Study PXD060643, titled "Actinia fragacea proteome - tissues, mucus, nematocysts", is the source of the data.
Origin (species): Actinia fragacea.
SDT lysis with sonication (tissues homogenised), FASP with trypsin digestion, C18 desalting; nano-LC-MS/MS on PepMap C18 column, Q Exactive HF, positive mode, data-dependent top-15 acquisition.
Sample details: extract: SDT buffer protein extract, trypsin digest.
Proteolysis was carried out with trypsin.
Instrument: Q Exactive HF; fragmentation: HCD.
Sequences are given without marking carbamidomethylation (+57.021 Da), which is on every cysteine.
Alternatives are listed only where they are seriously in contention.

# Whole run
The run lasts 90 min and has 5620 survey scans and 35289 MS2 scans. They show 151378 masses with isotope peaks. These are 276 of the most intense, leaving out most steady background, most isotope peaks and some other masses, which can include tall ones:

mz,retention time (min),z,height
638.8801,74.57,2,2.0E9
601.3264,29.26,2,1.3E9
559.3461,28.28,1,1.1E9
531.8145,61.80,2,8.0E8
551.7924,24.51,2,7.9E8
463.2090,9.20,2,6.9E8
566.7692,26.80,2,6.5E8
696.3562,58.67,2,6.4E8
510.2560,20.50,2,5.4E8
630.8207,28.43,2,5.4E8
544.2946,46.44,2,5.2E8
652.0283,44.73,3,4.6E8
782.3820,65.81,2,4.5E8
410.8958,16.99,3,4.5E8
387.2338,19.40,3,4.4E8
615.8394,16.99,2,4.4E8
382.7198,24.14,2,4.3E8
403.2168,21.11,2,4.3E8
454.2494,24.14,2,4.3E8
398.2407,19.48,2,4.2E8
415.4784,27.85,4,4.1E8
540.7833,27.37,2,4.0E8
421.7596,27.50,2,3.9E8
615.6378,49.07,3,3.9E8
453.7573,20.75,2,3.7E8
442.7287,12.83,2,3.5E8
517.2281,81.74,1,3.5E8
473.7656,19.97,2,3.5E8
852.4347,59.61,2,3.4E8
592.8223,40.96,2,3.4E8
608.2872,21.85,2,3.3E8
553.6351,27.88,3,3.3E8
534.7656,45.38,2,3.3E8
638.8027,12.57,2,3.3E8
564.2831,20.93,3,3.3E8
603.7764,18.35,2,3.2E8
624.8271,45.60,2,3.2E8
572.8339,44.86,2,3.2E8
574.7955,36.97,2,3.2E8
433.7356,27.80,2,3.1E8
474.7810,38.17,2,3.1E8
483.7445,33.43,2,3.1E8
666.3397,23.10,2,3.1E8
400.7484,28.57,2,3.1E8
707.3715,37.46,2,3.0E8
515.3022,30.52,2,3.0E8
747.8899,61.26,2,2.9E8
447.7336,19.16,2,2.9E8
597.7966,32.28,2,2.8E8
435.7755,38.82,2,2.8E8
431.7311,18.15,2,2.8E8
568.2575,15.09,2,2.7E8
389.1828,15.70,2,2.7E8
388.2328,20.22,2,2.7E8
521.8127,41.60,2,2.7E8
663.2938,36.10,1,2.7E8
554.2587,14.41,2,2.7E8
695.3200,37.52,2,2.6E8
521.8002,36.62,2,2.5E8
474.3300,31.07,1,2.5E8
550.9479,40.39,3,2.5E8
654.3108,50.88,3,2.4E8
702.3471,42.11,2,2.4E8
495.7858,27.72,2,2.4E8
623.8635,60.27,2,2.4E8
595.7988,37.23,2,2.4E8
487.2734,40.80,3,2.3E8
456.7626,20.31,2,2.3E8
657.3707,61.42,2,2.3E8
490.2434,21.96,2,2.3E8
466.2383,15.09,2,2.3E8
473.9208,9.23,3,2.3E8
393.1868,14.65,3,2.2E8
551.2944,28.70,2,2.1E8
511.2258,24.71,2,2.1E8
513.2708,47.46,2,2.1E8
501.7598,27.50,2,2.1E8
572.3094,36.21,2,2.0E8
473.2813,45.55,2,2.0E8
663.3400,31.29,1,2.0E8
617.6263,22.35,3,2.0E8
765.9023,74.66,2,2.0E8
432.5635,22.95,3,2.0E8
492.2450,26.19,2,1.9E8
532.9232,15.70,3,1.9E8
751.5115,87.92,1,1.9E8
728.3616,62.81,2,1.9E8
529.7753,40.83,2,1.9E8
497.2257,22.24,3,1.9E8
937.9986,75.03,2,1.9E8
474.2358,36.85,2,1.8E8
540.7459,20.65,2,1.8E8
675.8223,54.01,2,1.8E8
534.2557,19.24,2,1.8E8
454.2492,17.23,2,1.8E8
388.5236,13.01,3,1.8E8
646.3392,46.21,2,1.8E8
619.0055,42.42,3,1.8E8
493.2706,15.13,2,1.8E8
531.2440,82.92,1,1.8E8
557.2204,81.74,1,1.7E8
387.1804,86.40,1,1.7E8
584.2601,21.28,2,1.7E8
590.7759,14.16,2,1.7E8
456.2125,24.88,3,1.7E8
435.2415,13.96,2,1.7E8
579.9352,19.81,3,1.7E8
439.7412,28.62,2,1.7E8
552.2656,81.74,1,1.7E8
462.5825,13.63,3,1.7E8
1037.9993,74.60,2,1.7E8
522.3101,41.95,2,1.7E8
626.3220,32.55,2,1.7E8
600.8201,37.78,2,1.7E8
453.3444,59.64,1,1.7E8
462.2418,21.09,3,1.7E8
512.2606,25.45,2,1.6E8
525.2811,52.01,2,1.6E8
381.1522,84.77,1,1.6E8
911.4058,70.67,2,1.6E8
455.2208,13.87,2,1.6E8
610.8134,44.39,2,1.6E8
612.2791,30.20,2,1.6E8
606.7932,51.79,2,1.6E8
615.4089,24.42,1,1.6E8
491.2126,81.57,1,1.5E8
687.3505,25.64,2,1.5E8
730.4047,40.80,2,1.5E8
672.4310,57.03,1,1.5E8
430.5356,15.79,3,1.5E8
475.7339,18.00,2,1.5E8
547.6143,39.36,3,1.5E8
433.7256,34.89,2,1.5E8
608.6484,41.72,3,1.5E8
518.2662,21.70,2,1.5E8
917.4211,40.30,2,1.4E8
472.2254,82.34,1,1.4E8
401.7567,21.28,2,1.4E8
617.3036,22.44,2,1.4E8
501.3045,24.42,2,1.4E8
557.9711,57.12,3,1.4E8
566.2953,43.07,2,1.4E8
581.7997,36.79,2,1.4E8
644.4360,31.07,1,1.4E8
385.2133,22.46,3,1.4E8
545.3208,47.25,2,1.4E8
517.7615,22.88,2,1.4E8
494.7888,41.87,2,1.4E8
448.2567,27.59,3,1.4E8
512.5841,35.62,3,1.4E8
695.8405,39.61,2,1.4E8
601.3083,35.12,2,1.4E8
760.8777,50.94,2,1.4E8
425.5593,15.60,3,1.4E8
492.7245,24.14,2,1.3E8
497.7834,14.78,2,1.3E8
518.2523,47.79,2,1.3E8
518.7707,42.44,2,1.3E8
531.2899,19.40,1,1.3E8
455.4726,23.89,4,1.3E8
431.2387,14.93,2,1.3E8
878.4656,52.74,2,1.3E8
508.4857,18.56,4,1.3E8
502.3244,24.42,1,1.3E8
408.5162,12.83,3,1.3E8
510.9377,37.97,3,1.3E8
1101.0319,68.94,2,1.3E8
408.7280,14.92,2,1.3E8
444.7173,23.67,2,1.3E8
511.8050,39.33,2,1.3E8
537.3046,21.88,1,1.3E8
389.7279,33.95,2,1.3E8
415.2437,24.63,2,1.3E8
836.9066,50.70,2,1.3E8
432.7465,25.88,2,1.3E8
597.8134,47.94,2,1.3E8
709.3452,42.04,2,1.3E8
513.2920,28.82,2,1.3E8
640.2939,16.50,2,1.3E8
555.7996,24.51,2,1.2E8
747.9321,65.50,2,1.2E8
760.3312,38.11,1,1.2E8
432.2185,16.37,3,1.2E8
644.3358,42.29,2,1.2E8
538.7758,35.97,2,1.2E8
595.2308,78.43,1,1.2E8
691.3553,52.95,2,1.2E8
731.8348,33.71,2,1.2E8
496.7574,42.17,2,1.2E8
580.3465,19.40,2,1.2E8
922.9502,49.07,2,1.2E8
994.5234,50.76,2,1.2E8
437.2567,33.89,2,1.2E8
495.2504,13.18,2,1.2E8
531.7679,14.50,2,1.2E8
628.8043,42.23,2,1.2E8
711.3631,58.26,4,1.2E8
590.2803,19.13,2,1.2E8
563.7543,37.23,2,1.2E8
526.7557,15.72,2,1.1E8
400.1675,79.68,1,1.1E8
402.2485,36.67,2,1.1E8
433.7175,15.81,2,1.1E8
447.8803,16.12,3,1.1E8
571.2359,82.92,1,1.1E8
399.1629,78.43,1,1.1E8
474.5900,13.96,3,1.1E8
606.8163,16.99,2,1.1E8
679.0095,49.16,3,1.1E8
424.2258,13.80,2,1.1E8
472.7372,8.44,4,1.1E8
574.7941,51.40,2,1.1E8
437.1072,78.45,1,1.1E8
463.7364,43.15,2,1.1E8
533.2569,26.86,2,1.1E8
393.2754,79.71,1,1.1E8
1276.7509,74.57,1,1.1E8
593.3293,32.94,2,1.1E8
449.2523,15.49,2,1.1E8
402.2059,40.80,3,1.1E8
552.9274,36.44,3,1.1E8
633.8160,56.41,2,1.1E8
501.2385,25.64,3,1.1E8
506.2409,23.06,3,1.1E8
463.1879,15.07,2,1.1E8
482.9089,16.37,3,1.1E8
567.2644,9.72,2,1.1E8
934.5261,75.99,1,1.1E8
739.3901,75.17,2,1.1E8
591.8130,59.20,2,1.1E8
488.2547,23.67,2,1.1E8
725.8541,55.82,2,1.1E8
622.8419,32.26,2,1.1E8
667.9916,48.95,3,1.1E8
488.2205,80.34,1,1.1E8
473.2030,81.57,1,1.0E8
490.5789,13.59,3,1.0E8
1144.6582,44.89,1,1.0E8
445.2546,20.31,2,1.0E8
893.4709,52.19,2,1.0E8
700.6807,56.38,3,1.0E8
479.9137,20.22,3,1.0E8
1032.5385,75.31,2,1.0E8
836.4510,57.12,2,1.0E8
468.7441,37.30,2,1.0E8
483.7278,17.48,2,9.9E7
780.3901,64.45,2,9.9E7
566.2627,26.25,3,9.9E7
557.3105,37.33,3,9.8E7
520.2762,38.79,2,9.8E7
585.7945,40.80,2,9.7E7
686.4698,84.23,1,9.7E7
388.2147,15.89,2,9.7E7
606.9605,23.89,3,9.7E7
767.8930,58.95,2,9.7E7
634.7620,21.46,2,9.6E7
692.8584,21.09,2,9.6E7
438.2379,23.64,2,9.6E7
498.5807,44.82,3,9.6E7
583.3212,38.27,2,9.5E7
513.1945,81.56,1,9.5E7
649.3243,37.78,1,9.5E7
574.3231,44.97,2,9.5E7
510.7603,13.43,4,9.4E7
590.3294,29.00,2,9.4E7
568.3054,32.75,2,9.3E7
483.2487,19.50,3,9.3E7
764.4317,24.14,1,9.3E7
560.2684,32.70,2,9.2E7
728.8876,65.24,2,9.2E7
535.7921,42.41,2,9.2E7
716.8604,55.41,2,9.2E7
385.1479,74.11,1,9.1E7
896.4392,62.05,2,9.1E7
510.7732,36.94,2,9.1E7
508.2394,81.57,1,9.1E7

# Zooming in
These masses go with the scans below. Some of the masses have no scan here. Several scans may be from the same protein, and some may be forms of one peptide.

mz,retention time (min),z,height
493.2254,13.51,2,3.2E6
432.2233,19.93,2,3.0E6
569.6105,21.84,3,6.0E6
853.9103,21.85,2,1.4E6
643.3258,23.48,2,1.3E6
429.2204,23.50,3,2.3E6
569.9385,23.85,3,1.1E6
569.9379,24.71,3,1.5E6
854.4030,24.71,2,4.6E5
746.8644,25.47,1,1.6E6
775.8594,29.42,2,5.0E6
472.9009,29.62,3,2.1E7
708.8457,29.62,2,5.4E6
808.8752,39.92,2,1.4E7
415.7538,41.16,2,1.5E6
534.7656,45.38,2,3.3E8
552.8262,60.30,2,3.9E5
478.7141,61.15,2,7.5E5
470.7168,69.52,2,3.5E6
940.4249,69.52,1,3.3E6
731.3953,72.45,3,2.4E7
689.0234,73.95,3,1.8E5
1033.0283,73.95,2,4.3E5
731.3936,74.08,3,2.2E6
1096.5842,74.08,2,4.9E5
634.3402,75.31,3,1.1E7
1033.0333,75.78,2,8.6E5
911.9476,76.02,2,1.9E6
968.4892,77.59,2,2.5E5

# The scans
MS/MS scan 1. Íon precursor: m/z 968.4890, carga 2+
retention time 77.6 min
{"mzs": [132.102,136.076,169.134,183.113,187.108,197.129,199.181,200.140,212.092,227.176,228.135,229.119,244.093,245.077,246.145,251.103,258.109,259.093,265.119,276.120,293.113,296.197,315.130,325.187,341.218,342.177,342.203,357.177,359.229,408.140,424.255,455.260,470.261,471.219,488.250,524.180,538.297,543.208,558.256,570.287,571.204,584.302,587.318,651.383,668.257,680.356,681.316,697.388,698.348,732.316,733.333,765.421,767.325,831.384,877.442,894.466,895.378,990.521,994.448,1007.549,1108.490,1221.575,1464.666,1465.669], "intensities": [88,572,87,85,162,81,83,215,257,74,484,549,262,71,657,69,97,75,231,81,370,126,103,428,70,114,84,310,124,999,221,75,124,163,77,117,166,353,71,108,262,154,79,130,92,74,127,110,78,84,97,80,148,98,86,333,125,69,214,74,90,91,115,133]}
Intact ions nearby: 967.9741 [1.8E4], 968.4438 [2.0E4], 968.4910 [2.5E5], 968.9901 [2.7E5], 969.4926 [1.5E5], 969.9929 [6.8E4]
Fragment matches:
y1 +I: 132.102
y2 +N: 246.145
y3 +L: 359.229
b2 +YE: 293.113
b3 +D: 408.140
b4 +Y: 571.204
b5 +P: 668.257
b6 +V: 767.325
b7 +Q: 895.378
b8 +V: 994.448
b9 +N: 1108.490
b10 +L: 1221.575
b12 +NE: 1464.666
y2-H2O: 228.135
y2-NH3: 229.119
y3-H2O: 341.218
y3-NH3: 342.203
y6-H2O: 697.388
a2: 265.119
a4: 543.208
internal-PV-CO: 169.134
internal-PV: 197.129
internal-LL-CO: 199.181
internal-LL: 227.176
internal-NE: 244.093
internal-ED: 245.077
internal-PVQ: 325.187
internal-QVN: 342.177
internal-LNE: 357.177
internal-PVQV: 424.255
internal-QVNL: 455.260
internal-LNEL: 470.261
internal-NLNE: 471.219
internal-YPVQ: 488.250
internal-PVQVN: 538.297
internal-PVQVNL: 651.383
imm(Y): 136.076
b12 M+1: 1465.669
Call: YEDYPVQVNLNELLNI
Chance of being right: 0.99
Competing matches: n/a

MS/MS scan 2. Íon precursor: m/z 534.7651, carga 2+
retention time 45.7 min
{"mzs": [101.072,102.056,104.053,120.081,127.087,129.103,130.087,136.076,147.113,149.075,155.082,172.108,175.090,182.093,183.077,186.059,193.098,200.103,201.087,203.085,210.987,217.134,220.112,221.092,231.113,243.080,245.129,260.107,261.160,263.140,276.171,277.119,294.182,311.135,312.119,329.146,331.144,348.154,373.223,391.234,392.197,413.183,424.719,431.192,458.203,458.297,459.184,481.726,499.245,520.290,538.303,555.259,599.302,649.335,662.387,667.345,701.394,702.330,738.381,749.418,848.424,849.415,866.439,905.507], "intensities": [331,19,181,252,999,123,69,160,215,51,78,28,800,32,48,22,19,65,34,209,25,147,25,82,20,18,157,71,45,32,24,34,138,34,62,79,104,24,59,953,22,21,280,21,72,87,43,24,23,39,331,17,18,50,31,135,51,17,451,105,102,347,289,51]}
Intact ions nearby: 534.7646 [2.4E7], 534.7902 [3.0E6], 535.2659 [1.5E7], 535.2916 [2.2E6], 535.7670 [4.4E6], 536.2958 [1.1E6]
Fragment matches:
y1 +K: 147.113
y2 +F: 294.182
y3 +P: 391.234
y4 +F: 538.303
y5 +E: 667.345
y6 +A: 738.381
y7 +Q: 866.439
y8++ +M: 499.245
b2 +AM: 203.085
b3 +Q: 331.144
y1-H2O: 129.103
y1-NH3: 130.087
y2-H2O: 276.171
y3-H2O: 373.223
y4-H2O: 520.290
y5-H2O: 649.335
y7-H2O: 848.424
y7-NH3: 849.415
y7-H2O++: 424.719
a2: 175.090
internal-QA-CO: 172.108
internal-AE-H2O: 183.077
internal-QA: 200.103
internal-AE: 201.087
internal-FP-CO: 217.134
internal-FP: 245.129
internal-MQ: 260.107
internal-EF: 277.119
internal-QAE-H2O: 311.135
internal-QAE: 329.146
internal-AEF: 348.154
internal-FPF: 392.197
imm(Q): 101.072
imm(E): 102.056
imm(M): 104.053
imm(F): 120.081
Call: AMQAEFPFK
Chance of being right: 0.99
Competing matches: n/a

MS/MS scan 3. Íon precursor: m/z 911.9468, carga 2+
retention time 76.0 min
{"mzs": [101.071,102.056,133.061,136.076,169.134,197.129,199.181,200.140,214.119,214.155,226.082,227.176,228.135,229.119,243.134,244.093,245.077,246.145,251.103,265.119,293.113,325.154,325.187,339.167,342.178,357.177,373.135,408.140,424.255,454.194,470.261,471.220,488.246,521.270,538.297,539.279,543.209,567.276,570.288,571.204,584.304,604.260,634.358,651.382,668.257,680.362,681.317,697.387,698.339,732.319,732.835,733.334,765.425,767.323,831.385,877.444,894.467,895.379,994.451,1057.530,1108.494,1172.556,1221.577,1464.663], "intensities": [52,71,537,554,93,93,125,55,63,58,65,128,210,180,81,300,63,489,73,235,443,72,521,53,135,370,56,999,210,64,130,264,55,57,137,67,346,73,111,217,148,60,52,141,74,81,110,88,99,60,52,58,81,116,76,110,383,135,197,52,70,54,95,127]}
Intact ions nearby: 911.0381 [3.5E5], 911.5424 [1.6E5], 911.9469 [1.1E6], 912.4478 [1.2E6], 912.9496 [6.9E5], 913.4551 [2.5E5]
Compared with scan 1, the neutral mass is about 113.08 Da lighter. Shared peaks include scan 1's b4, b5, b6, b7, b8, b9, b10 and b12. Shifted by that mass: that scan's y2 to 133.061 (y1 here), y3 to 246.145 (y2 here).
Fragment matches:
y1 +N: 133.061
y2 +L: 246.145
b2 +YE: 293.113
b3 +D: 408.140
b4 +Y: 571.204
b5 +P: 668.257
b6 +V: 767.323
b7 +Q: 895.379
b8 +V: 994.451
b9 +N: 1108.494
b10 +L: 1221.577
b12 +NE: 1464.663
y2-H2O: 228.135
y2-NH3: 229.119
y4-H2O: 470.261
y5-H2O: 584.304
y6-H2O: 697.387
a2: 265.119
a4: 543.209
internal-PV-CO: 169.134
internal-PV: 197.129
internal-LL-CO: 199.181
internal-VN: 214.119
internal-NE-H2O: 226.082
internal-LL: 227.176
internal-EL: 243.134
internal-NE: 244.093
internal-ED: 245.077
internal-PVQ: 325.187
internal-LNE-H2O: 339.167
internal-QVN: 342.178
internal-LNE: 357.177
internal-PVQV: 424.255
internal-NLNE: 471.220
internal-YPVQ: 488.246
internal-PVQVN: 538.297
internal-PVQVNL: 651.382
imm(Q): 101.071
imm(E): 102.056
imm(Y): 136.076
Call: YEDYPVQVNLNELLN
Chance of being right: 0.99
Competing matches: n/a

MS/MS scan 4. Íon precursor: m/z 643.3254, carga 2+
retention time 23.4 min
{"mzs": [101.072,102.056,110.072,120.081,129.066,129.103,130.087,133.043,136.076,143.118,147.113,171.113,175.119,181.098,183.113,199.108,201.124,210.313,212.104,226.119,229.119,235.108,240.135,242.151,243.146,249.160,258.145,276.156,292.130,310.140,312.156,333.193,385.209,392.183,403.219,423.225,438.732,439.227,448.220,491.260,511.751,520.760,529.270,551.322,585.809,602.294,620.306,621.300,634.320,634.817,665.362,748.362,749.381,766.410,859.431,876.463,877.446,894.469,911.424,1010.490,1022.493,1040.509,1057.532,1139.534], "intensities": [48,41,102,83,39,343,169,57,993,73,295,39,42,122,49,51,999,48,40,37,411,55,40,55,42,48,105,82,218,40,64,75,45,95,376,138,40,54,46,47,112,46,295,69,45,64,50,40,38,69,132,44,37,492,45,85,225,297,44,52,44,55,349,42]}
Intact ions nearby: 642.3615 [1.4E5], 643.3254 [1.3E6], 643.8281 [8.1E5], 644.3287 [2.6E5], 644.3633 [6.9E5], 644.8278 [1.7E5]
Fragment matches:
y1 +K: 147.113
y2 +E: 276.156
y3 +F: 423.225
y4 +K: 551.322
y5 +N: 665.362
y6 +T: 766.410
y7 +Q: 894.469
y8 +Y: 1057.532
y8++: 529.270
y9++ +L: 585.809
b2 +DL: 229.119
b3 +Y: 392.183
b8: 1010.490
b9 +E: 1139.534
y1-H2O: 129.103
y1-NH3: 130.087
y2-H2O: 258.145
y6-NH3: 749.381
y7-H2O: 876.463
y7-NH3: 877.446
y7-H2O++: 438.732
y7-NH3++: 439.227
y8-NH3: 1040.509
y8-NH3++: 520.760
a2: 201.124
prec-H2O++: 634.320
prec-NH3++: 634.817
internal-NK: 243.146
internal-YQ: 292.130
internal-TNKF: 491.260
imm(Q): 101.072
imm(E): 102.056
imm(F): 120.081
imm(Y): 136.076
Call: DLYQTNKFEK
Chance of being right: 0.99
Competing matches: n/a

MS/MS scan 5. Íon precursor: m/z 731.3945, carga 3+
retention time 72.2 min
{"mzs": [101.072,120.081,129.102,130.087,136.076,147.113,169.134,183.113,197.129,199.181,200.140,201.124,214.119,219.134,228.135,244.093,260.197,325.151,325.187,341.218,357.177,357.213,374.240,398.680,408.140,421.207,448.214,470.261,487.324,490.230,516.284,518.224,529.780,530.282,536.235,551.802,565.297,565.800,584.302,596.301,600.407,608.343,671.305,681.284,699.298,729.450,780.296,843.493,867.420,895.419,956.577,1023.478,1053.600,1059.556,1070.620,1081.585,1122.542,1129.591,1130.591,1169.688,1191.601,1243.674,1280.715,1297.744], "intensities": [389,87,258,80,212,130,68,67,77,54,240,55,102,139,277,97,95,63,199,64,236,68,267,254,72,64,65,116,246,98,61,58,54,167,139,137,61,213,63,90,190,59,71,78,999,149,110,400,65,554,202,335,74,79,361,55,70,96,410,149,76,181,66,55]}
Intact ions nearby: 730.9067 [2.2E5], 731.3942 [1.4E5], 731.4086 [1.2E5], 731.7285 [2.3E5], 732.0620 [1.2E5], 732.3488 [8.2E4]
Fragment matches:
y1 +K: 147.113
y2 +I: 260.197
y3 +N: 374.240
y4 +L: 487.324
y5 +L: 600.407
y6 +E: 729.450
y7 +N: 843.493
y8 +L: 956.577
y9 +N: 1070.620
y10 +V: 1169.688
y11 +Q: 1297.744
b3 +KYE: 421.207
b4 +D: 536.235
b5 +Y: 699.298
b6++ +P: 398.680
b7 +V: 895.419
b7++: 448.214
b8 +Q: 1023.478
b9 +V: 1122.542
y1-H2O: 129.102
y1-NH3: 130.087
y3-NH3: 357.213
y9-NH3: 1053.600
y11-NH3: 1280.715
b4-H2O: 518.224
b5-H2O: 681.284
a5: 671.305
a7: 867.420
internal-PV-CO: 169.134
internal-PV: 197.129
internal-VQ-CO: 200.140
internal-VN: 214.119
internal-VQ: 228.135
internal-NE: 244.093
internal-PVQ: 325.187
internal-LLN: 341.218
internal-LNE: 357.177
internal-YED: 408.140
internal-LNEL: 470.261
imm(Q): 101.072
imm(Y): 136.076
Call: KYEDYPVQVNLNELLNIK
Chance of being right: 0.99
Competing matches: n/a

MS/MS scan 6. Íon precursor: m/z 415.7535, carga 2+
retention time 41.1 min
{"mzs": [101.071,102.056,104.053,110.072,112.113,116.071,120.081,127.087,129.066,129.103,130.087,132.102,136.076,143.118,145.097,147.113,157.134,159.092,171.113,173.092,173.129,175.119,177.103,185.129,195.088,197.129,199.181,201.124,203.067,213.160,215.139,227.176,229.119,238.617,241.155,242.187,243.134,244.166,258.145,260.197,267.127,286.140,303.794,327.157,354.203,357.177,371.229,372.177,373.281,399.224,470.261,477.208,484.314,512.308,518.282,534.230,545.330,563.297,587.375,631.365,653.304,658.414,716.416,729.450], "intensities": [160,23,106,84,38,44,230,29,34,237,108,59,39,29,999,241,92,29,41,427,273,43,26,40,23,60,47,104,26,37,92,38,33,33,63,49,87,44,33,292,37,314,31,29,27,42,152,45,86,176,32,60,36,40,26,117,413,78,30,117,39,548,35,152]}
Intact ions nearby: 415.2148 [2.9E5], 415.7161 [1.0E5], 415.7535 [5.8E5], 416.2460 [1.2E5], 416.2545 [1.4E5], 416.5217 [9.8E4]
Fragment matches:
y1 +K: 147.113
y2 +L: 260.197
y3 +I: 373.281
y5 +GD: 545.330
y6 +I: 658.414
y7 +A: 729.450
b2 +TA: 173.092
y1-H2O: 129.103
y1-NH3: 130.087
y2-H2O: 242.187
a2: 145.097
internal-IG-CO: 143.118
internal-AI-CO: 157.134
internal-IG: 171.113
internal-AI: 185.129
internal-IL-CO: 199.181
internal-DI-CO: 201.124
internal-IL: 227.176
internal-DI: 229.119
internal-IGD: 286.140
internal-AIGD: 357.177
internal-IGDI: 399.224
Call: TAIGDILK
Chance of being right: 0.99
Competing matches: n/a

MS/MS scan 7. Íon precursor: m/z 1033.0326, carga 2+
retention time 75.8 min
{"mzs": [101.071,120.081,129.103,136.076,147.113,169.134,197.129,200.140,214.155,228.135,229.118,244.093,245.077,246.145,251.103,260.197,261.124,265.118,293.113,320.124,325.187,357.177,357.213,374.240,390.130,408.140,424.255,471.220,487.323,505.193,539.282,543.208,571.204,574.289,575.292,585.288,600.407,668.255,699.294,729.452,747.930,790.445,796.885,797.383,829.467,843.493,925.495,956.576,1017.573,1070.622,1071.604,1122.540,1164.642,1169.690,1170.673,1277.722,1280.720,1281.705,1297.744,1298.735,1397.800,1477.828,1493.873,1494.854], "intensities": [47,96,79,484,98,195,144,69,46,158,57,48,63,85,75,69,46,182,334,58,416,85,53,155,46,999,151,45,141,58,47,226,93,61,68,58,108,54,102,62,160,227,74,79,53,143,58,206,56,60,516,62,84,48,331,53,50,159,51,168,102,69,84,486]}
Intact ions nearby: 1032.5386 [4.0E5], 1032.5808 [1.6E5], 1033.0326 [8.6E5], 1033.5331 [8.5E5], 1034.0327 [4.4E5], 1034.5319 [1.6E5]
Compared with scan 5, this peptide measures about 127.11 Da lighter. Shared peaks include that scan's y1, y2, y3, y4, y5, y6, y7 and y8.
Fragment matches:
y1 +K: 147.113
y2 +I: 260.197
y3 +N: 374.240
y4 +L: 487.323
y5 +L: 600.407
y6 +E: 729.452
y7 +N: 843.493
y8 +L: 956.576
y9 +N[Deamidated]: 1071.604
y10 +V: 1170.673
y11 +Q: 1298.735
y12 +V: 1397.800
y13 +P: 1494.854
y13++: 747.930
y14++ +Y: 829.467
b2 +YE: 293.113
b3 +D: 408.140
b4 +Y: 571.204
b5 +P: 668.255
y1-H2O: 129.103
y3-NH3: 357.213
y11-H2O: 1280.720
y11-NH3: 1281.705
y13-NH3: 1477.828
b3-H2O: 390.130
a2: 265.118
a4: 543.208
internal-PV-CO: 169.134
internal-PV: 197.129
internal-VQ-CO: 200.140
internal-VQ: 228.135
internal-N[Deamidated]L: 229.118
internal-NE: 244.093
internal-ED: 245.077
internal-YP: 261.124
internal-PVQ: 325.187
internal-LNE: 357.177
internal-PVQV: 424.255
internal-EDYP: 505.193
internal-PVQVN[Deamidated]: 539.282
imm(Q): 101.071
imm(Y): 136.076
Call: YEDYPVQVN[Deamidated]LNELLNIK
Chance of being right: 0.98
Competing matches: n/a

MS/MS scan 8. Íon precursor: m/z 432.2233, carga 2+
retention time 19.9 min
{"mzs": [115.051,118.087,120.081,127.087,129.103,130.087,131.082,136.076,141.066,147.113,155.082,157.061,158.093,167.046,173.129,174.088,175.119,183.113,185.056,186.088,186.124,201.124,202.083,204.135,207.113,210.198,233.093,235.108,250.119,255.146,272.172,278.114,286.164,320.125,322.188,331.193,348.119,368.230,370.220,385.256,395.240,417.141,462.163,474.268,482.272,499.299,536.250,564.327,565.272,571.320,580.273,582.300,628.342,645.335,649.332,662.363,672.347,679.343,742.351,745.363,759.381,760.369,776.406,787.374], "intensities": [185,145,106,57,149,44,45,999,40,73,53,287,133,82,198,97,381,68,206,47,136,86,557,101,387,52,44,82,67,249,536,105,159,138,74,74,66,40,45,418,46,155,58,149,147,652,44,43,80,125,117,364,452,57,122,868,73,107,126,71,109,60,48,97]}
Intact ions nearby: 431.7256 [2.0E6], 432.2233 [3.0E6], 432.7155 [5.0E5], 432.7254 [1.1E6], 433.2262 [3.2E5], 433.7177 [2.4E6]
Fragment matches:
y1 +R: 175.119
y2 +P: 272.172
y3 +L: 385.256
y4 +N: 499.299
y5 +Y: 662.363
b2 +NS: 202.083
y1-NH3: 158.093
y2-NH3: 255.146
y3-NH3: 368.230
y4-NH3: 482.272
y5-NH3: 645.335
b2-NH3: 185.056
b3-NH3: 348.119
b4-NH3: 462.163
a2: 174.088
internal-YN-CO: 250.119
internal-YN: 278.114
imm(Y): 136.076
Call: NSYNLPR
Chance of being right: 0.95
Competing matches: SNYNLPR (prob. 0.05)
Two adjacent residues could be the other way round.

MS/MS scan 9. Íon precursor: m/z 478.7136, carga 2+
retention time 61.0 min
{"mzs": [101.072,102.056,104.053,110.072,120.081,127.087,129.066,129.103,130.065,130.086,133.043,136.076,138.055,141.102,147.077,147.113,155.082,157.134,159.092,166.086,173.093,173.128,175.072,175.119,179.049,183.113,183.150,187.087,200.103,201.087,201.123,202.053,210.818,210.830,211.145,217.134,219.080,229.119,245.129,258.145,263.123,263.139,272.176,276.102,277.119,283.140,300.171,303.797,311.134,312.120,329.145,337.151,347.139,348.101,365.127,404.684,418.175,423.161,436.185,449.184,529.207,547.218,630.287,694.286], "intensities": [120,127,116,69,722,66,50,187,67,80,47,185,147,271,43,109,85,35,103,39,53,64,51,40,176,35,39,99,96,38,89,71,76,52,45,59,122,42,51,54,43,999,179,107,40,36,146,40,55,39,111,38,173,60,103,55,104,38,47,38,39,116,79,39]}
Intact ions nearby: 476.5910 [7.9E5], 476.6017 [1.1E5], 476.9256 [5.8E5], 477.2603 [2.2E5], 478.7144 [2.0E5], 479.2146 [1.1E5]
Fragment matches:
y1 +F: 166.086
y2 +P: 263.139
b2 +AM[Oxidation]: 219.080
b3 +Q: 347.139
b4 +A: 418.175
b5 +E: 547.218
b6 +F: 694.286
y2-H2O: 245.129
b2-CH4SO: 155.082
b3-CH4SO: 283.140
b5-H2O: 529.207
b6-CH4SO: 630.287
internal-QAE-H2O: 311.134
internal-QAE: 329.145
imm(Q): 101.072
imm(E): 102.056
imm(M): 104.053
imm(F): 120.081
Call: AM[Oxidation]QAEFPF
Chance of being right: 0.99
Competing matches: n/a

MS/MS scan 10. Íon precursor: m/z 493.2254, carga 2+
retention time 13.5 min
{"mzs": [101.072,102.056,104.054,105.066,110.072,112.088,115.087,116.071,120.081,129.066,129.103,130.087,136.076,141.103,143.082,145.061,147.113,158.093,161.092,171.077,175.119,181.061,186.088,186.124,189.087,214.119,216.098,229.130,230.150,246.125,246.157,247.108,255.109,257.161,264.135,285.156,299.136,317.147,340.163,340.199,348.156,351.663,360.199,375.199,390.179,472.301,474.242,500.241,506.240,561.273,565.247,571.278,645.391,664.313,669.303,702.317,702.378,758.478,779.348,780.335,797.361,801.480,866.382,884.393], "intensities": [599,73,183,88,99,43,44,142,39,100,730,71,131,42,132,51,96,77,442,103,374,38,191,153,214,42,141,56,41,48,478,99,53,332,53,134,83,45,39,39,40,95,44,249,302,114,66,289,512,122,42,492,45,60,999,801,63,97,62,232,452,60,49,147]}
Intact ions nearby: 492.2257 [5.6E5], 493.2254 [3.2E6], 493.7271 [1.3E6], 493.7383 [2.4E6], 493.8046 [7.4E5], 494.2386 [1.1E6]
Fragment matches:
y1 +R: 175.119
y2 +A: 246.157
y3 +E: 375.199
y4 +M: 506.240
y5 +Y: 669.303
y6 +Q: 797.361
y7 +S: 884.393
b2 +TS: 189.087
b3 +Q: 317.147
y1-NH3: 158.093
y2-NH3: 229.130
y6-H2O: 779.348
y6-NH3: 780.335
y6-H2O++: 390.179
y7-H2O: 866.382
b2-H2O: 171.077
b3-H2O: 299.136
a2: 161.092
internal-SQ: 216.098
imm(Q): 101.072
imm(E): 102.056
imm(M): 104.054
imm(R-NH3): 112.088
imm(Y): 136.076
Call: TSQYMEAR
Chance of being right: 0.99
Competing matches: n/a

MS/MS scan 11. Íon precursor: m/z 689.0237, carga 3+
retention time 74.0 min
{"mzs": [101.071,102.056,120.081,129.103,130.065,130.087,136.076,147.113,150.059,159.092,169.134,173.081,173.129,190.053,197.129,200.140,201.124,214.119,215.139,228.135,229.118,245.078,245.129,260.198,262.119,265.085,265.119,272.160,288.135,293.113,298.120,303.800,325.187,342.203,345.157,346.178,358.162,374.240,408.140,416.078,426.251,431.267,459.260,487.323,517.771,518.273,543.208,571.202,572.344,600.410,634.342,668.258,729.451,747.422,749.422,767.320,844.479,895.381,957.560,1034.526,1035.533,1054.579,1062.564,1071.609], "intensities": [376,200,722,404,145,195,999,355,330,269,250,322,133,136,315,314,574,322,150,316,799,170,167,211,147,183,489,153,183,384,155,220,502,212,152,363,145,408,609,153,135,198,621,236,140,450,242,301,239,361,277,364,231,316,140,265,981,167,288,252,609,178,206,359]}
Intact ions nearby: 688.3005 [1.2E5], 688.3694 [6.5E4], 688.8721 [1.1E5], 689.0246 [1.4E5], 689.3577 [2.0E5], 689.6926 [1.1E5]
The same neutral mass as scan 7, at another charge, but 2 min earlier. A modification may sit on another residue here, which would move the fragments between the two sites. Shared peaks include scan 7's b5, y1, y2, y3, y4, y5, y6 and y9.
Fragment matches:
y1 +K: 147.113
y2 +I: 260.198
y3 +N: 374.240
y4 +L: 487.323
y5 +L: 600.410
y6 +E: 729.451
y7 +N[Deamidated]: 844.479
y8 +L: 957.560
y9 +N: 1071.609
b2 +YE: 293.113
b3 +D: 408.140
b4 +Y: 571.202
b5 +P: 668.258
b6 +V: 767.320
b7 +Q: 895.381
y1-H2O: 129.103
y1-NH3: 130.087
y9-NH3: 1054.579
a2: 265.119
a4: 543.208
internal-PVQ: 325.187
internal-LN[Deamidated]E: 358.162
imm(Q): 101.071
imm(E): 102.056
imm(Y): 136.076
Call: YEDYPVQVNLN[Deamidated]ELLNIK
Chance of being right: 0.99
Competing matches: n/a

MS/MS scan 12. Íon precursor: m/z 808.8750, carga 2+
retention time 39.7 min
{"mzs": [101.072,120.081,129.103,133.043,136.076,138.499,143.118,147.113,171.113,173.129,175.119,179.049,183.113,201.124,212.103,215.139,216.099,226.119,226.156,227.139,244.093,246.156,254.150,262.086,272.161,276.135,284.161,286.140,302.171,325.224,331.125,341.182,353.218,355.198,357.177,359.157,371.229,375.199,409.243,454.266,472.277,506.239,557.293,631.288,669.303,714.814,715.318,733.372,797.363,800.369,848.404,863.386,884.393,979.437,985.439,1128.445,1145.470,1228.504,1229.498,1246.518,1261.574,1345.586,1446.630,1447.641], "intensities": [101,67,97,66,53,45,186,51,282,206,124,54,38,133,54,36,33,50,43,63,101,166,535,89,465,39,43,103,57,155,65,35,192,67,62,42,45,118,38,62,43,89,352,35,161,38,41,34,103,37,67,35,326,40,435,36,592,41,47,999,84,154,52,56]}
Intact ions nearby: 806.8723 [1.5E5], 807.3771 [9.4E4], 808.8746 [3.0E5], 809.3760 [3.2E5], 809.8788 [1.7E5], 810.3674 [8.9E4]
Against scan 10, the neutral mass is about 631.30 Da heavier. The peaks in common include scan 10's y1, y2, y3, y4, y5, y6 and y7.
Fragment matches:
y1 +R: 175.119
y2 +A: 246.156
y3 +E: 375.199
y4 +M: 506.239
y5 +Y: 669.303
y6 +Q: 797.363
y7 +S: 884.393
y8 +T: 985.439
y9 +C: 1145.470
y10 +T: 1246.518
y11 +V: 1345.586
y12 +T: 1446.630
b2 +GL: 171.113
b3 +T: 272.161
b4 +V: 371.229
b5 +T: 472.277
y9-NH3: 1128.445
y10-H2O: 1228.504
y10-NH3: 1229.498
y12-H2O++: 714.814
b3-H2O: 254.150
b4-H2O: 353.218
b5-H2O: 454.266
a2: 143.118
prec-NH3++: 800.369
internal-TV-CO: 173.129
internal-TV-H2O: 183.113
internal-TV: 201.124
internal-LT: 215.139
internal-SQ: 216.099
internal-TC: 262.086
internal-TVT-H2O: 284.161
internal-TVT: 302.171
imm(Q): 101.072
imm(C(cam)): 133.043
imm(Y): 136.076
y12-H2O++ M+1: 715.318
y12 M+1: 1447.641
Call: GLTVTCTSQYMEAR
Chance of being right: 0.99
Competing matches: n/a

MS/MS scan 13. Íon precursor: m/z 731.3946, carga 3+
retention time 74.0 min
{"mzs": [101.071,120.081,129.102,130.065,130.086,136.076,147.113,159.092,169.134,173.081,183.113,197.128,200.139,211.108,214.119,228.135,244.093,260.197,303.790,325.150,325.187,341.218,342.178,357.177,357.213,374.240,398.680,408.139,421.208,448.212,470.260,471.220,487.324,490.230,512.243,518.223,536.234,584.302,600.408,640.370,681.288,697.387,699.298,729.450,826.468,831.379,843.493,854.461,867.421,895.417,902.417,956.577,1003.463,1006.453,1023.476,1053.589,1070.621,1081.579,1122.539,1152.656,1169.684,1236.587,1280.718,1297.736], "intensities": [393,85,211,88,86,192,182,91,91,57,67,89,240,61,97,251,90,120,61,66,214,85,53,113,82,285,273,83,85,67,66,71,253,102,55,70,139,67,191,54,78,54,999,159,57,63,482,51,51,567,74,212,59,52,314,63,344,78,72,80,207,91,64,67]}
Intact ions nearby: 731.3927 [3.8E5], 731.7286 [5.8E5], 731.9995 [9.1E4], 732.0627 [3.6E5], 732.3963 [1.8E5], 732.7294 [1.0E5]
Same precursor as scan 5, but 2 min later. Shared peaks include scan 5's y4, y5, y6, y7, y8, y9, y10 and y11.
Fragment matches:
y1 +K: 147.113
y2 +I: 260.197
y3 +N: 374.240
y4 +L: 487.324
y5 +L: 600.408
y6 +E: 729.450
y7 +N: 843.493
y8 +L: 956.577
y9 +N: 1070.621
y10 +V: 1169.684
y11 +Q: 1297.736
b3 +KYE: 421.208
b3++: 211.108
b4 +D: 536.234
b5 +Y: 699.298
b6++ +P: 398.680
b7 +V: 895.417
b7++: 448.212
b8 +Q: 1023.476
b8++: 512.243
b9 +V: 1122.539
b10 +N: 1236.587
y1-H2O: 129.102
y1-NH3: 130.086
y3-NH3: 357.213
y7-NH3: 826.468
y9-NH3: 1053.589
y10-NH3: 1152.656
y11-NH3: 1280.718
y11-H2O++: 640.370
b4-H2O: 518.223
b5-H2O: 681.288
b8-NH3: 1006.453
a7: 867.421
internal-PV-CO: 169.134
internal-PV: 197.128
internal-VQ-CO: 200.139
internal-VN: 214.119
internal-VQ: 228.135
internal-NE: 244.093
internal-PVQ: 325.187
internal-LLN: 341.218
internal-QVN: 342.178
internal-LNE: 357.177
internal-YED: 408.139
internal-LNEL: 470.260
internal-NLNE: 471.220
imm(Q): 101.071
imm(Y): 136.076
Call: KYEDYPVQVNLNELLNIK
Chance of being right: 0.99
Competing matches: n/a

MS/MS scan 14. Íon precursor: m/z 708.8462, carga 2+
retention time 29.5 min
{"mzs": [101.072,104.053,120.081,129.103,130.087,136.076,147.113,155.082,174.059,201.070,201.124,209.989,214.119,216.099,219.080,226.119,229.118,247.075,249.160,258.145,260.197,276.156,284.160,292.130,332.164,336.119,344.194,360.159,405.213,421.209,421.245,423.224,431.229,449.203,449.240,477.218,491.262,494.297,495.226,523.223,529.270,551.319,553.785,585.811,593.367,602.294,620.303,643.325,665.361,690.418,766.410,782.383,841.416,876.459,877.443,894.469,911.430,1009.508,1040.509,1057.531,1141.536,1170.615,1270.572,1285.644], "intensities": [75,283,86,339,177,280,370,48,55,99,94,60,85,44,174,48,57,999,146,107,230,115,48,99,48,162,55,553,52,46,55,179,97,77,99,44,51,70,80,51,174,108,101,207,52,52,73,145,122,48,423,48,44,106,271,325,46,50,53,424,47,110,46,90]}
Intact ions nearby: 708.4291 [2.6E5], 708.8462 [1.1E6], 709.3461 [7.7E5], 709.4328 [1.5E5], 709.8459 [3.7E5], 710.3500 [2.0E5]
Compared with scan 4, the neutral mass is about 131.04 Da heavier. The peaks in common include scan 4's y3, y4, y5, y6, y7, y8, y8++ and y9++. Shifted by that mass: that scan's b2 to 360.159 (b3 here), b3 to 523.223 (b4 here), b8 to 1141.536 (b9 here), b9 to 1270.572 (b10 here).
Fragment matches:
y1 +K: 147.113
y2 +E: 276.156
y3 +F: 423.224
y4 +K: 551.319
y5 +N: 665.361
y6 +T: 766.410
y7 +Q: 894.469
y8 +Y: 1057.531
y8++: 529.270
y9 +L: 1170.615
y9++: 585.811
y10 +D: 1285.644
y10++: 643.325
b2 +MD: 247.075
b3 +L: 360.159
b4 +Y: 523.223
b9: 1141.536
b10 +E: 1270.572
y1-H2O: 129.103
y1-NH3: 130.087
y2-H2O: 258.145
y3-H2O: 405.213
y7-H2O: 876.459
y7-NH3: 877.443
y8-NH3: 1040.509
a2: 219.080
a3: 332.164
a4: 495.226
internal-DL-CO: 201.124
internal-TN: 216.099
internal-DL: 229.118
internal-YQ: 292.130
internal-TNK: 344.194
internal-TNKF: 491.262
imm(Q): 101.072
imm(M): 104.053
imm(F): 120.081
imm(Y): 136.076
Call: MDLYQTNKFEK
Chance of being right: 0.99
Competing matches: n/a

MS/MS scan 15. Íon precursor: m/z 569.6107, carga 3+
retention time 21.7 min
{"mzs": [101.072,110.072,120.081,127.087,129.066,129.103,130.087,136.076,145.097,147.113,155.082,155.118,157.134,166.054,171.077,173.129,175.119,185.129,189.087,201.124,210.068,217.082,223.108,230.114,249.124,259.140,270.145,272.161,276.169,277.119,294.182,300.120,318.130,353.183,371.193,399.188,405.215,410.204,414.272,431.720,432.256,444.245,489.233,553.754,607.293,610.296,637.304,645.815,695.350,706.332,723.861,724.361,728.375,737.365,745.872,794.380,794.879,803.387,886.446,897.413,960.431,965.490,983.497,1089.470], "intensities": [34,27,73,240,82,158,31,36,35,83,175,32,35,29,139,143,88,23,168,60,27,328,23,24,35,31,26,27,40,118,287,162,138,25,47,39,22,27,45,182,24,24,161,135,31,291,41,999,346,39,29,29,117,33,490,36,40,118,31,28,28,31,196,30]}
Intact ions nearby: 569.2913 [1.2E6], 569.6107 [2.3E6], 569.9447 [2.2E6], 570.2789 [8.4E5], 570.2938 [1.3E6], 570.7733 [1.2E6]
Fragment matches:
y1 +R: 175.119
y2 +T: 276.169
y4 +GV: 432.256
y6 +NC: 706.332
y7++ +R: 431.720
y8++ +D: 489.233
y9++ +E: 553.754
y10++ +L: 610.296
y11++ +A: 645.815
y12++ +V: 695.350
y13++ +T: 745.872
y14++ +D: 803.387
b2 +TD: 217.082
b3 +T: 318.130
y2-NH3: 259.140
y8-NH3: 960.431
y9-NH3: 1089.470
y11-NH3++: 637.304
y13-NH3++: 737.365
y14-H2O++: 794.380
y14-NH3++: 794.879
b3-H2O: 300.120
b4-H2O: 399.188
a2: 189.087
internal-AL-CO: 157.134
internal-TV-CO: 173.129
internal-AL: 185.129
internal-TV: 201.124
internal-TVA: 272.161
Call: TDTVALEDRNCGVTR
Chance of being right: 0.99
Competing matches: n/a

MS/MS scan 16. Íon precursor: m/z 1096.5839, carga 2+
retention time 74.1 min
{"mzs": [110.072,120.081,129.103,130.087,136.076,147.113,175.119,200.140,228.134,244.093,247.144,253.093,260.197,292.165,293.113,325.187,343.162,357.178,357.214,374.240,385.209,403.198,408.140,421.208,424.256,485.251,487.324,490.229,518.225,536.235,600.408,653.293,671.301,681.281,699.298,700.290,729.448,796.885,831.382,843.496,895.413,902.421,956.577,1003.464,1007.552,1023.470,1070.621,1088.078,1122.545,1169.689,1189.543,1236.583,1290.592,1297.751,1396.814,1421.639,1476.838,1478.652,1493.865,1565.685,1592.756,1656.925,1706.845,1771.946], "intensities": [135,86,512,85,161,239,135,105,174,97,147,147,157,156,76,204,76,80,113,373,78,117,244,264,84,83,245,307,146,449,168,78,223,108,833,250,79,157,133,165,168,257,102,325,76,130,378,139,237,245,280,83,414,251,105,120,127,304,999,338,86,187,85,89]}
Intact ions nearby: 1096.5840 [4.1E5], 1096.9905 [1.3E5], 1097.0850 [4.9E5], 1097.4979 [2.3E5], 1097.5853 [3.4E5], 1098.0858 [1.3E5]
Same neutral mass as scan 5, in a different charge state, but 2 min later. Shared peaks include that scan's y4, y5, y6, y7, y8, y9, y10 and y11.
Fragment matches:
y1 +K: 147.113
y2 +I: 260.197
y3 +N: 374.240
y4 +L: 487.324
y5 +L: 600.408
y6 +E: 729.448
y7 +N: 843.496
y8 +L: 956.577
y9 +N: 1070.621
y10 +V: 1169.689
y11 +Q: 1297.751
y12 +V: 1396.814
y13 +P: 1493.865
y14 +Y: 1656.925
y15 +D: 1771.946
b2 +KY: 292.165
b3 +E: 421.208
b4 +D: 536.235
b5 +Y: 699.298
b7 +PV: 895.413
b8 +Q: 1023.470
b9 +V: 1122.545
b10 +N: 1236.583
b13 +LNE: 1592.756
b13++: 796.885
y1-H2O: 129.103
y1-NH3: 130.087
y3-NH3: 357.214
y13-NH3: 1476.838
b3-H2O: 403.198
b4-H2O: 518.225
b5-H2O: 681.281
a5: 671.301
prec-NH3++: 1088.078
internal-VQ-CO: 200.140
internal-VQ: 228.134
internal-NE: 244.093
internal-YE: 293.113
internal-PVQ: 325.187
internal-LNE: 357.178
internal-YED: 408.140
internal-PVQV: 424.256
imm(Y): 136.076
Call: KYEDYPVQVNLNELLNIK
Chance of being right: 0.99
Competing matches: n/a

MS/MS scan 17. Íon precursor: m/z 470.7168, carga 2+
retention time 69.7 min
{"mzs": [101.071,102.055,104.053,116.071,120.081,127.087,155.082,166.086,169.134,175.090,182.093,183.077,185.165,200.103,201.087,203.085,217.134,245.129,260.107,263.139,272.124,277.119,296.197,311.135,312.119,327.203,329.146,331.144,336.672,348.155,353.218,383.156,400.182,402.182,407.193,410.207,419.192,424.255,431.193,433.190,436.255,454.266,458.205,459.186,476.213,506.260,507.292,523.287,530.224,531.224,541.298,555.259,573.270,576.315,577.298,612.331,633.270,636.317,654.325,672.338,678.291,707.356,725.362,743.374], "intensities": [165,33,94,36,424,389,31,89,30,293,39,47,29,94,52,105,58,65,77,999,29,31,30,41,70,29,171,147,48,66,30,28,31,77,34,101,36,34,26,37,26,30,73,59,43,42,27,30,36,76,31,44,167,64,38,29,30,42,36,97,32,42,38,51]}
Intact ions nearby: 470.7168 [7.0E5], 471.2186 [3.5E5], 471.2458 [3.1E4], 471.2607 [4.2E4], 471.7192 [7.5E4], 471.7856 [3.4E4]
Against scan 9, this peptide measures about 15.99 Da lighter. Shared peaks include that scan's y1 and y2. Moved by the same mass: scan 9's b2 to 203.085, b3 to 331.144, b4 to 402.182, b5 to 531.224, b6 to 678.291.
Fragment matches:
y1 +F: 166.086
y2 +P: 263.139
y3 +F: 410.207
b2 +AM: 203.085
b3 +Q: 331.144
b4 +A: 402.182
b5 +E: 531.224
b6 +F: 678.291
y2-H2O: 245.129
a2: 175.090
internal-AE-H2O: 183.077
internal-QA: 200.103
internal-AE: 201.087
internal-MQ: 260.107
internal-EF: 277.119
internal-QAE-H2O: 311.135
internal-QAE: 329.146
internal-AEF: 348.155
internal-QAEF: 476.213
imm(Q): 101.071
imm(E): 102.055
imm(M): 104.053
imm(F): 120.081
Call: AMQAEFPF
Chance of being right: 0.99
Competing matches: n/a

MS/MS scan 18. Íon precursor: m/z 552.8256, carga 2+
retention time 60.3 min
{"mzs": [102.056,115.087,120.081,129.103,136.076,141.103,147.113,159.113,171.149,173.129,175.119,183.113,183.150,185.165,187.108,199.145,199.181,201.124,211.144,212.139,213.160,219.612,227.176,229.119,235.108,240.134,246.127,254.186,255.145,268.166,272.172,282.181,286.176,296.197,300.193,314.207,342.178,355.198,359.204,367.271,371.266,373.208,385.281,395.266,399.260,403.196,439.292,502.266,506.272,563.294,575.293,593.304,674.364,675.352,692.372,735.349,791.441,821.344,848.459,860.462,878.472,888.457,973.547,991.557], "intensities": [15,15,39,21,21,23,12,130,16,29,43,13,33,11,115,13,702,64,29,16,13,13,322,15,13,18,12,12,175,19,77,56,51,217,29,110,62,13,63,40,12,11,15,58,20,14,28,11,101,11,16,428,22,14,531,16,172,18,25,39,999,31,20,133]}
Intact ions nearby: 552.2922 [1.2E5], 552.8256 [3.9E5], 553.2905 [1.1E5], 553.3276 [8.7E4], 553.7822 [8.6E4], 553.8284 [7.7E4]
Fragment matches:
y1 +R: 175.119
y2 +P: 272.172
y3 +S: 359.204
y4 +F: 506.272
y5 +S: 593.304
y6 +V: 692.372
y7 +V: 791.441
y8 +S: 878.472
y9 +L: 991.557
b2 +IL: 227.176
b3 +S: 314.207
y2-NH3: 255.145
y3-NH3: 342.178
y5-H2O: 575.293
y6-H2O: 674.364
y6-NH3: 675.352
y8-H2O: 860.462
y9-H2O: 973.547
b3-H2O: 296.197
b4-H2O: 395.266
a2: 199.181
internal-SV-CO: 159.113
internal-VV-CO: 171.149
internal-LS-CO: 173.129
internal-LS-H2O: 183.113
internal-SV: 187.108
internal-VV: 199.145
internal-LS: 201.124
internal-SF: 235.108
internal-SVV-H2O: 268.166
internal-LSV-H2O: 282.181
internal-SVV: 286.176
internal-LSV: 300.193
internal-SVVS: 373.208
internal-LSVV: 399.260
imm(F): 120.081
Call: ILSVVSFSPR
Chance of being right: 0.99
Competing matches: n/a

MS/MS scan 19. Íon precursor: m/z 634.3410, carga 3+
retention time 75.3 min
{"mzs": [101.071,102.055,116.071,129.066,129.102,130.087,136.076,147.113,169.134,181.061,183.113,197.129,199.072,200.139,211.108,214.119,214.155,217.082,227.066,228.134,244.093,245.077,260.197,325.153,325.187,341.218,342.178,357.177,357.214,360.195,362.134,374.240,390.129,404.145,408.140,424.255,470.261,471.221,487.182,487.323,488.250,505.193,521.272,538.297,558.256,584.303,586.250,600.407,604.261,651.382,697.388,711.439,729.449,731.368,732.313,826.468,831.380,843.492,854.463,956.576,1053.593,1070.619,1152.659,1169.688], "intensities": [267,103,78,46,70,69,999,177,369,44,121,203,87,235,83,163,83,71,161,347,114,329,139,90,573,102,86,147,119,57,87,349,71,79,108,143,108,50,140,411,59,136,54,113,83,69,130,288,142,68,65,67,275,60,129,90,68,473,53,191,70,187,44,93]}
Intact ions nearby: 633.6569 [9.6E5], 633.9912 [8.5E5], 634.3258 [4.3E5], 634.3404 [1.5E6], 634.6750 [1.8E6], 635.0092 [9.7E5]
Against scan 16, the neutral mass is about 291.15 Da lighter. The peaks in common include scan 16's y3, y4, y5, y6, y7, y8, y9 and y10. Moved by the same mass: that scan's b4 to 245.077 (b2 here), b5 to 408.140 (b3 here), b7 to 604.261 (b5 here), b8 to 732.313 (b6 here), b9 to 831.380 (b7 here).
Fragment matches:
y1 +K: 147.113
y2 +I: 260.197
y3 +N: 374.240
y4 +L: 487.323
y5 +L: 600.407
y6 +E: 729.449
y7 +N: 843.492
y8 +L: 956.576
y9 +N: 1070.619
y10 +V: 1169.688
b2 +ED: 245.077
b3 +Y: 408.140
b4 +P: 505.193
b5 +V: 604.261
b6 +Q: 732.313
b7 +V: 831.380
y1-H2O: 129.102
y1-NH3: 130.087
y3-NH3: 357.214
y6-H2O: 711.439
y7-NH3: 826.468
y9-NH3: 1053.593
y10-NH3: 1152.659
b2-H2O: 227.066
b3-H2O: 390.129
b4-H2O: 487.182
b5-H2O: 586.250
a1: 102.055
a2: 217.082
internal-PV-CO: 169.134
internal-PV: 197.129
internal-VQ-CO: 200.139
internal-VN: 214.119
internal-VQ: 228.134
internal-NE: 244.093
internal-PVQ: 325.187
internal-LLN: 341.218
internal-QVN: 342.178
internal-LNE: 357.177
internal-PVQV: 424.255
internal-LNEL: 470.261
internal-NLNE: 471.221
internal-YPVQ: 488.250
internal-PVQVN: 538.297
internal-PVQVNL: 651.382
imm(Q): 101.071
imm(Y): 136.076
Call: EDYPVQVNLNELLNIK
Chance of being right: 0.99
Competing matches: n/a

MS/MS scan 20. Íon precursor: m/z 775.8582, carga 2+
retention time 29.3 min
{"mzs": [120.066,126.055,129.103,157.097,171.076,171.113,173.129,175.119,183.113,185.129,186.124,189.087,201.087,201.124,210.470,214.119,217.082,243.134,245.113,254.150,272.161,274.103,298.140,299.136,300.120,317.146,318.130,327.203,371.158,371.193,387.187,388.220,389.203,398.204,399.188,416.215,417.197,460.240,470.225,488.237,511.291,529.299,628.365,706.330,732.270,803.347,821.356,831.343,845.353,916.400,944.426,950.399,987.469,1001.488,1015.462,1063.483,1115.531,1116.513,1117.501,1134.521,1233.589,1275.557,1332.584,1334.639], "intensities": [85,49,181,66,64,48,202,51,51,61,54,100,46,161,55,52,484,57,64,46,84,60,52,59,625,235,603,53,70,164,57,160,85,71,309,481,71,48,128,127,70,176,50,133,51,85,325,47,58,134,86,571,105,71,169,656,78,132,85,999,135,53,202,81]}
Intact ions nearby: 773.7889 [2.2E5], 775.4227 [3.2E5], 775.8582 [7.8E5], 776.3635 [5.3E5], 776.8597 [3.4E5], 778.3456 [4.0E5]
Compared with scan 15, the neutral mass is about 156.11 Da lighter. Shared peaks include that scan's b2 and b3. Shifted by that mass: scan 15's y2 to 120.066 (y1 here).
Fragment matches:
y1 +T: 120.066
y6: 706.330
y7 +D: 821.356
y8 +E: 950.399
y9 +L: 1063.483
y10 +A: 1134.521
y11 +V: 1233.589
y12 +T: 1334.639
b2 +TD: 217.082
b3 +T: 318.130
b4 +V: 417.197
b5 +A: 488.237
b9: 1001.488
b10 +N: 1115.531
b11 +C: 1275.557
b12 +G: 1332.584
y2-H2O: 201.124
y7-H2O: 803.347
y10-H2O: 1116.513
y10-NH3: 1117.501
b3-H2O: 300.120
b4-H2O: 399.188
b5-H2O: 470.225
a2: 189.087
a4: 389.203
a5: 460.240
internal-GV-CO: 129.103
internal-GV: 157.097
internal-VA: 171.113
internal-AL: 185.129
internal-LE: 243.134
internal-TVA-H2O: 254.150
internal-TVA: 272.161
internal-DTVA: 387.187
Call: TDTVALEDRNCGVT
Chance of being right: 0.99
Competing matches: n/a

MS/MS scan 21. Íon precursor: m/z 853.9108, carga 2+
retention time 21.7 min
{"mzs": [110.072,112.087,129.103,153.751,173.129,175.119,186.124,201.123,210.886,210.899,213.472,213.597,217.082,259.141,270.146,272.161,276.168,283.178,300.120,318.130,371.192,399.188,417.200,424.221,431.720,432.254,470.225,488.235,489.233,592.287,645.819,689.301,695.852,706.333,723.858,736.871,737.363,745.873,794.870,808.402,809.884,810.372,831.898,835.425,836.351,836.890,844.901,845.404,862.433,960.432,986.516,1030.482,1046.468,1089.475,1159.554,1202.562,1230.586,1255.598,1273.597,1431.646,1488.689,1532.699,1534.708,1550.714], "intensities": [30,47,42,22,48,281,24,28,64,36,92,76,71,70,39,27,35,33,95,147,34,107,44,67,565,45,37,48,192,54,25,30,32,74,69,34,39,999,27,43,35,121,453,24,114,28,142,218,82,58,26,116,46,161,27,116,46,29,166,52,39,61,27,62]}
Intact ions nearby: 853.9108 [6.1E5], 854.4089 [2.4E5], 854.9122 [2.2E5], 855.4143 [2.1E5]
The same neutral mass as scan 15, at another charge and at about the same time. Shared peaks include that scan's y1, y2, y4, y6, y7++, y8++, y11++ and y13++.
Fragment matches:
y1 +R: 175.119
y2 +T: 276.168
y4 +GV: 432.254
y5 +C: 592.287
y6 +N: 706.333
y7 +R: 862.433
y7++: 431.720
y8++ +D: 489.233
y11++ +ALE: 645.819
y13++ +TV: 745.873
b2 +TD: 217.082
b3 +T: 318.130
b4 +V: 417.200
b5 +A: 488.235
b13: 1431.646
b14 +T: 1532.699
y2-NH3: 259.141
y6-NH3: 689.301
y8-NH3: 960.432
y9-NH3: 1089.475
y10-NH3: 1202.562
y11-NH3: 1273.597
y13-H2O++: 736.871
y13-NH3++: 737.363
y14-NH3++: 794.870
b3-H2O: 300.120
b4-H2O: 399.188
b5-H2O: 470.225
prec-H2O++: 844.901
internal-TV-CO: 173.129
internal-TV: 201.123
internal-TVA: 272.161
imm(R-NH3): 112.087
prec-H2O++ M+1: 845.404
Call: TDTVALEDRNCGVTR
Chance of being right: 0.99
Competing matches: n/a

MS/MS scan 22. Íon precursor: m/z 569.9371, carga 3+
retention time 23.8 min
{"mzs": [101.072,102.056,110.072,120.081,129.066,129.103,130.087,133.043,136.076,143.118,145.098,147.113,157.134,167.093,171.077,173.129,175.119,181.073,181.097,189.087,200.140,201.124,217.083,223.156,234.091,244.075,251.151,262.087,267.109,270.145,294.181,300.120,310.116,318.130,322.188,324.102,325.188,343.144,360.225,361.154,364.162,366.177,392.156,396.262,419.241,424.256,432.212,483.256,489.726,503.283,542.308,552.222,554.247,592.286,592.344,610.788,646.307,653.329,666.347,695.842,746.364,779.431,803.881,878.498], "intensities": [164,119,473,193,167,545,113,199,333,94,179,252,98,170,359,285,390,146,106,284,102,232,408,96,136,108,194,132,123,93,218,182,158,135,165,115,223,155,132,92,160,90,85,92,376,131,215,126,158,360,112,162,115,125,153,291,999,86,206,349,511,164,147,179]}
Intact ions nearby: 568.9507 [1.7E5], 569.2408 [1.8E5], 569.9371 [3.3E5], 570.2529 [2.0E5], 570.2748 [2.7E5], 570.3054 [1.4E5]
Compared with scan 15, the neutral mass is about 0.98 Da heavier. Recurring here: scan 15's b2, b3 and y1. Shifted by that mass, divided by the ion's charge: scan 15's y7++ to 432.212, y8++ to 489.726, y9++ to 554.247, y10++ to 610.788, y11++ to 646.307.
Fragment matches:
y1 +R: 175.119
y5: 592.286
y7++ +RN[Deamidated]: 432.212
y8++ +D: 489.726
y9++ +E: 554.247
y10++ +L: 610.788
y11++ +A: 646.307
y12++ +V: 695.842
y13++ +T: 746.364
y14++ +D: 803.881
b2 +TD: 217.083
b3 +T: 318.130
b3-H2O: 300.120
a2: 189.087
imm(E): 102.056
imm(C(cam)): 133.043
Call: TDTVALEDRN[Deamidated]CGVTR
Chance of being right: 0.98
Competing matches: n/a

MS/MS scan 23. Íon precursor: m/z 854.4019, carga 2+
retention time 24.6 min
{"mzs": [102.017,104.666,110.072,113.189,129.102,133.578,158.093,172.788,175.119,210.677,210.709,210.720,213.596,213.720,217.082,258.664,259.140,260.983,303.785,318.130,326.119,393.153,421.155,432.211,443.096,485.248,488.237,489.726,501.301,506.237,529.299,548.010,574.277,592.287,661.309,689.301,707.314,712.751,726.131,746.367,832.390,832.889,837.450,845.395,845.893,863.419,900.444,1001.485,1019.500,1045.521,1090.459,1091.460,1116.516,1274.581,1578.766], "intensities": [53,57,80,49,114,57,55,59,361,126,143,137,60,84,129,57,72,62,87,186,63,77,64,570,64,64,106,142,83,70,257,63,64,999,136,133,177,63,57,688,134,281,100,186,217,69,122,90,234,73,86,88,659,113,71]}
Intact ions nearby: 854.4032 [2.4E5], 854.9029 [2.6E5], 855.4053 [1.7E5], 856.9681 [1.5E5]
Same neutral mass as scan 22, at another charge. Shared peaks include scan 22's b2, b3, y1, y5, y7++, y8++ and y13++.
Fragment matches:
y1 +R: 175.119
y5: 592.287
y6 +N[Deamidated]: 707.314
y7 +R: 863.419
y7++: 432.211
y8++ +D: 489.726
y13++: 746.367
b2 +TD: 217.082
b3 +T: 318.130
b5 +VA: 488.237
b8 +LED: 845.395
b9 +R: 1001.485
b10 +N[Deamidated]: 1116.516
y1-NH3: 158.093
y2-NH3: 259.140
y5-H2O: 574.277
y6-H2O: 689.301
y9-NH3: 1090.459
y11-NH3: 1274.581
prec-NH3++: 845.893
y9-NH3 M+1: 1091.460
Call: TDTVALEDRN[Deamidated]CGVTR
Chance of being right: 0.99
Competing matches: n/a

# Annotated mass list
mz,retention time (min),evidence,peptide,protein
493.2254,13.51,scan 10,TSQYMEAR,ZP domain-containing protein-like (A0A6P8H8V9)
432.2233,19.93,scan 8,NSYNLPR,60S ribosomal protein L4-like (A0A6P8IGA8)
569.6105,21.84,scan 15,TDTVALEDRNCGVTR,ZP domain-containing protein-like (A0A6P8H8V9)
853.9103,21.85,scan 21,TDTVALEDRNCGVTR,ZP domain-containing protein-like (A0A6P8H8V9)
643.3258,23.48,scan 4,DLYQTNKFEK,ZP domain-containing protein-like (A0A6P8H8V9)
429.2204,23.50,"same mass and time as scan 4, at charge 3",DLYQTNKFEK,ZP domain-containing protein-like (A0A6P8H8V9)
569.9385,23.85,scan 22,TDTVALEDRN[Deamidated]CGVTR,ZP domain-containing protein-like (A0A6P8H8V9)
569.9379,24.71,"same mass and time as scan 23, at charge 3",TDTVALEDRN[Deamidated]CGVTR,ZP domain-containing protein-like (A0A6P8H8V9)
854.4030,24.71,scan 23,TDTVALEDRN[Deamidated]CGVTR,ZP domain-containing protein-like (A0A6P8H8V9)
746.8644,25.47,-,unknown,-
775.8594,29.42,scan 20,TDTVALEDRNCGVT,ZP domain-containing protein-like (A0A6P8H8V9)
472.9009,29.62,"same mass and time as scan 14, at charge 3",MDLYQTNKFEK,ZP domain-containing protein-like (A0A6P8H8V9)
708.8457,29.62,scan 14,MDLYQTNKFEK,ZP domain-containing protein-like (A0A6P8H8V9)
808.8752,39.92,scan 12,GLTVTCTSQYMEAR,ZP domain-containing protein-like (A0A6P8H8V9)
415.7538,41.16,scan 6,TAIGDILK,Upstream activation factor subunit spp27-like (A0A6P8IQ06)
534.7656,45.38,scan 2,AMQAEFPFK,ZP domain-containing protein-like (A0A6P8H8V9)
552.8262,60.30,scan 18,ILSVVSFSPR,ZP domain-containing protein-like (A0A6P8H8V9)
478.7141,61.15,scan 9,AM[Oxidation]QAEFPF,ZP domain-containing protein-like (A0A6P8H8V9)
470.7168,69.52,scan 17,AMQAEFPF,ZP domain-containing protein-like (A0A6P8H8V9)
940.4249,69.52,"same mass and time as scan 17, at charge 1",AMQAEFPF,ZP domain-containing protein-like (A0A6P8H8V9)
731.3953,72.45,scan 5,KYEDYPVQVNLNELLNIK,ZP domain-containing protein-like (A0A6P8H8V9)
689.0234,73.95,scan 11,YEDYPVQVNLN[Deamidated]ELLNIK,ZP domain-containing protein-like (A0A6P8H8V9)
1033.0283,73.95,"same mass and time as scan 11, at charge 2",YEDYPVQVNLN[Deamidated]ELLNIK,ZP domain-containing protein-like (A0A6P8H8V9)
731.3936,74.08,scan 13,KYEDYPVQVNLNELLNIK,ZP domain-containing protein-like (A0A6P8H8V9)
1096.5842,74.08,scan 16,KYEDYPVQVNLNELLNIK,ZP domain-containing protein-like (A0A6P8H8V9)
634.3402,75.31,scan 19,EDYPVQVNLNELLNIK,ZP domain-containing protein-like (A0A6P8H8V9)
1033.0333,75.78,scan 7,YEDYPVQVN[Deamidated]LNELLNIK,ZP domain-containing protein-like (A0A6P8H8V9)
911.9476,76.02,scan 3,YEDYPVQVNLNELLN,ZP domain-containing protein-like (A0A6P8H8V9)
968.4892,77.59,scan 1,YEDYPVQVNLNELLNI,ZP domain-containing protein-like (A0A6P8H8V9)

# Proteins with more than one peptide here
- Scans 1, 2, 3, 4, 5, 7, 9, 10, 11, 12, 13, 14, 15, 16, 17, 18, 19, 20, 21, 22 and 23: 14 peptides of ZP domain-containing protein-like (LOC116286477, A0A6P8H8V9, Actinia tenebrosa). These scans cover residues 48-61, 72-86, 134-142, 150-159 and 177-205 of its 392 residues.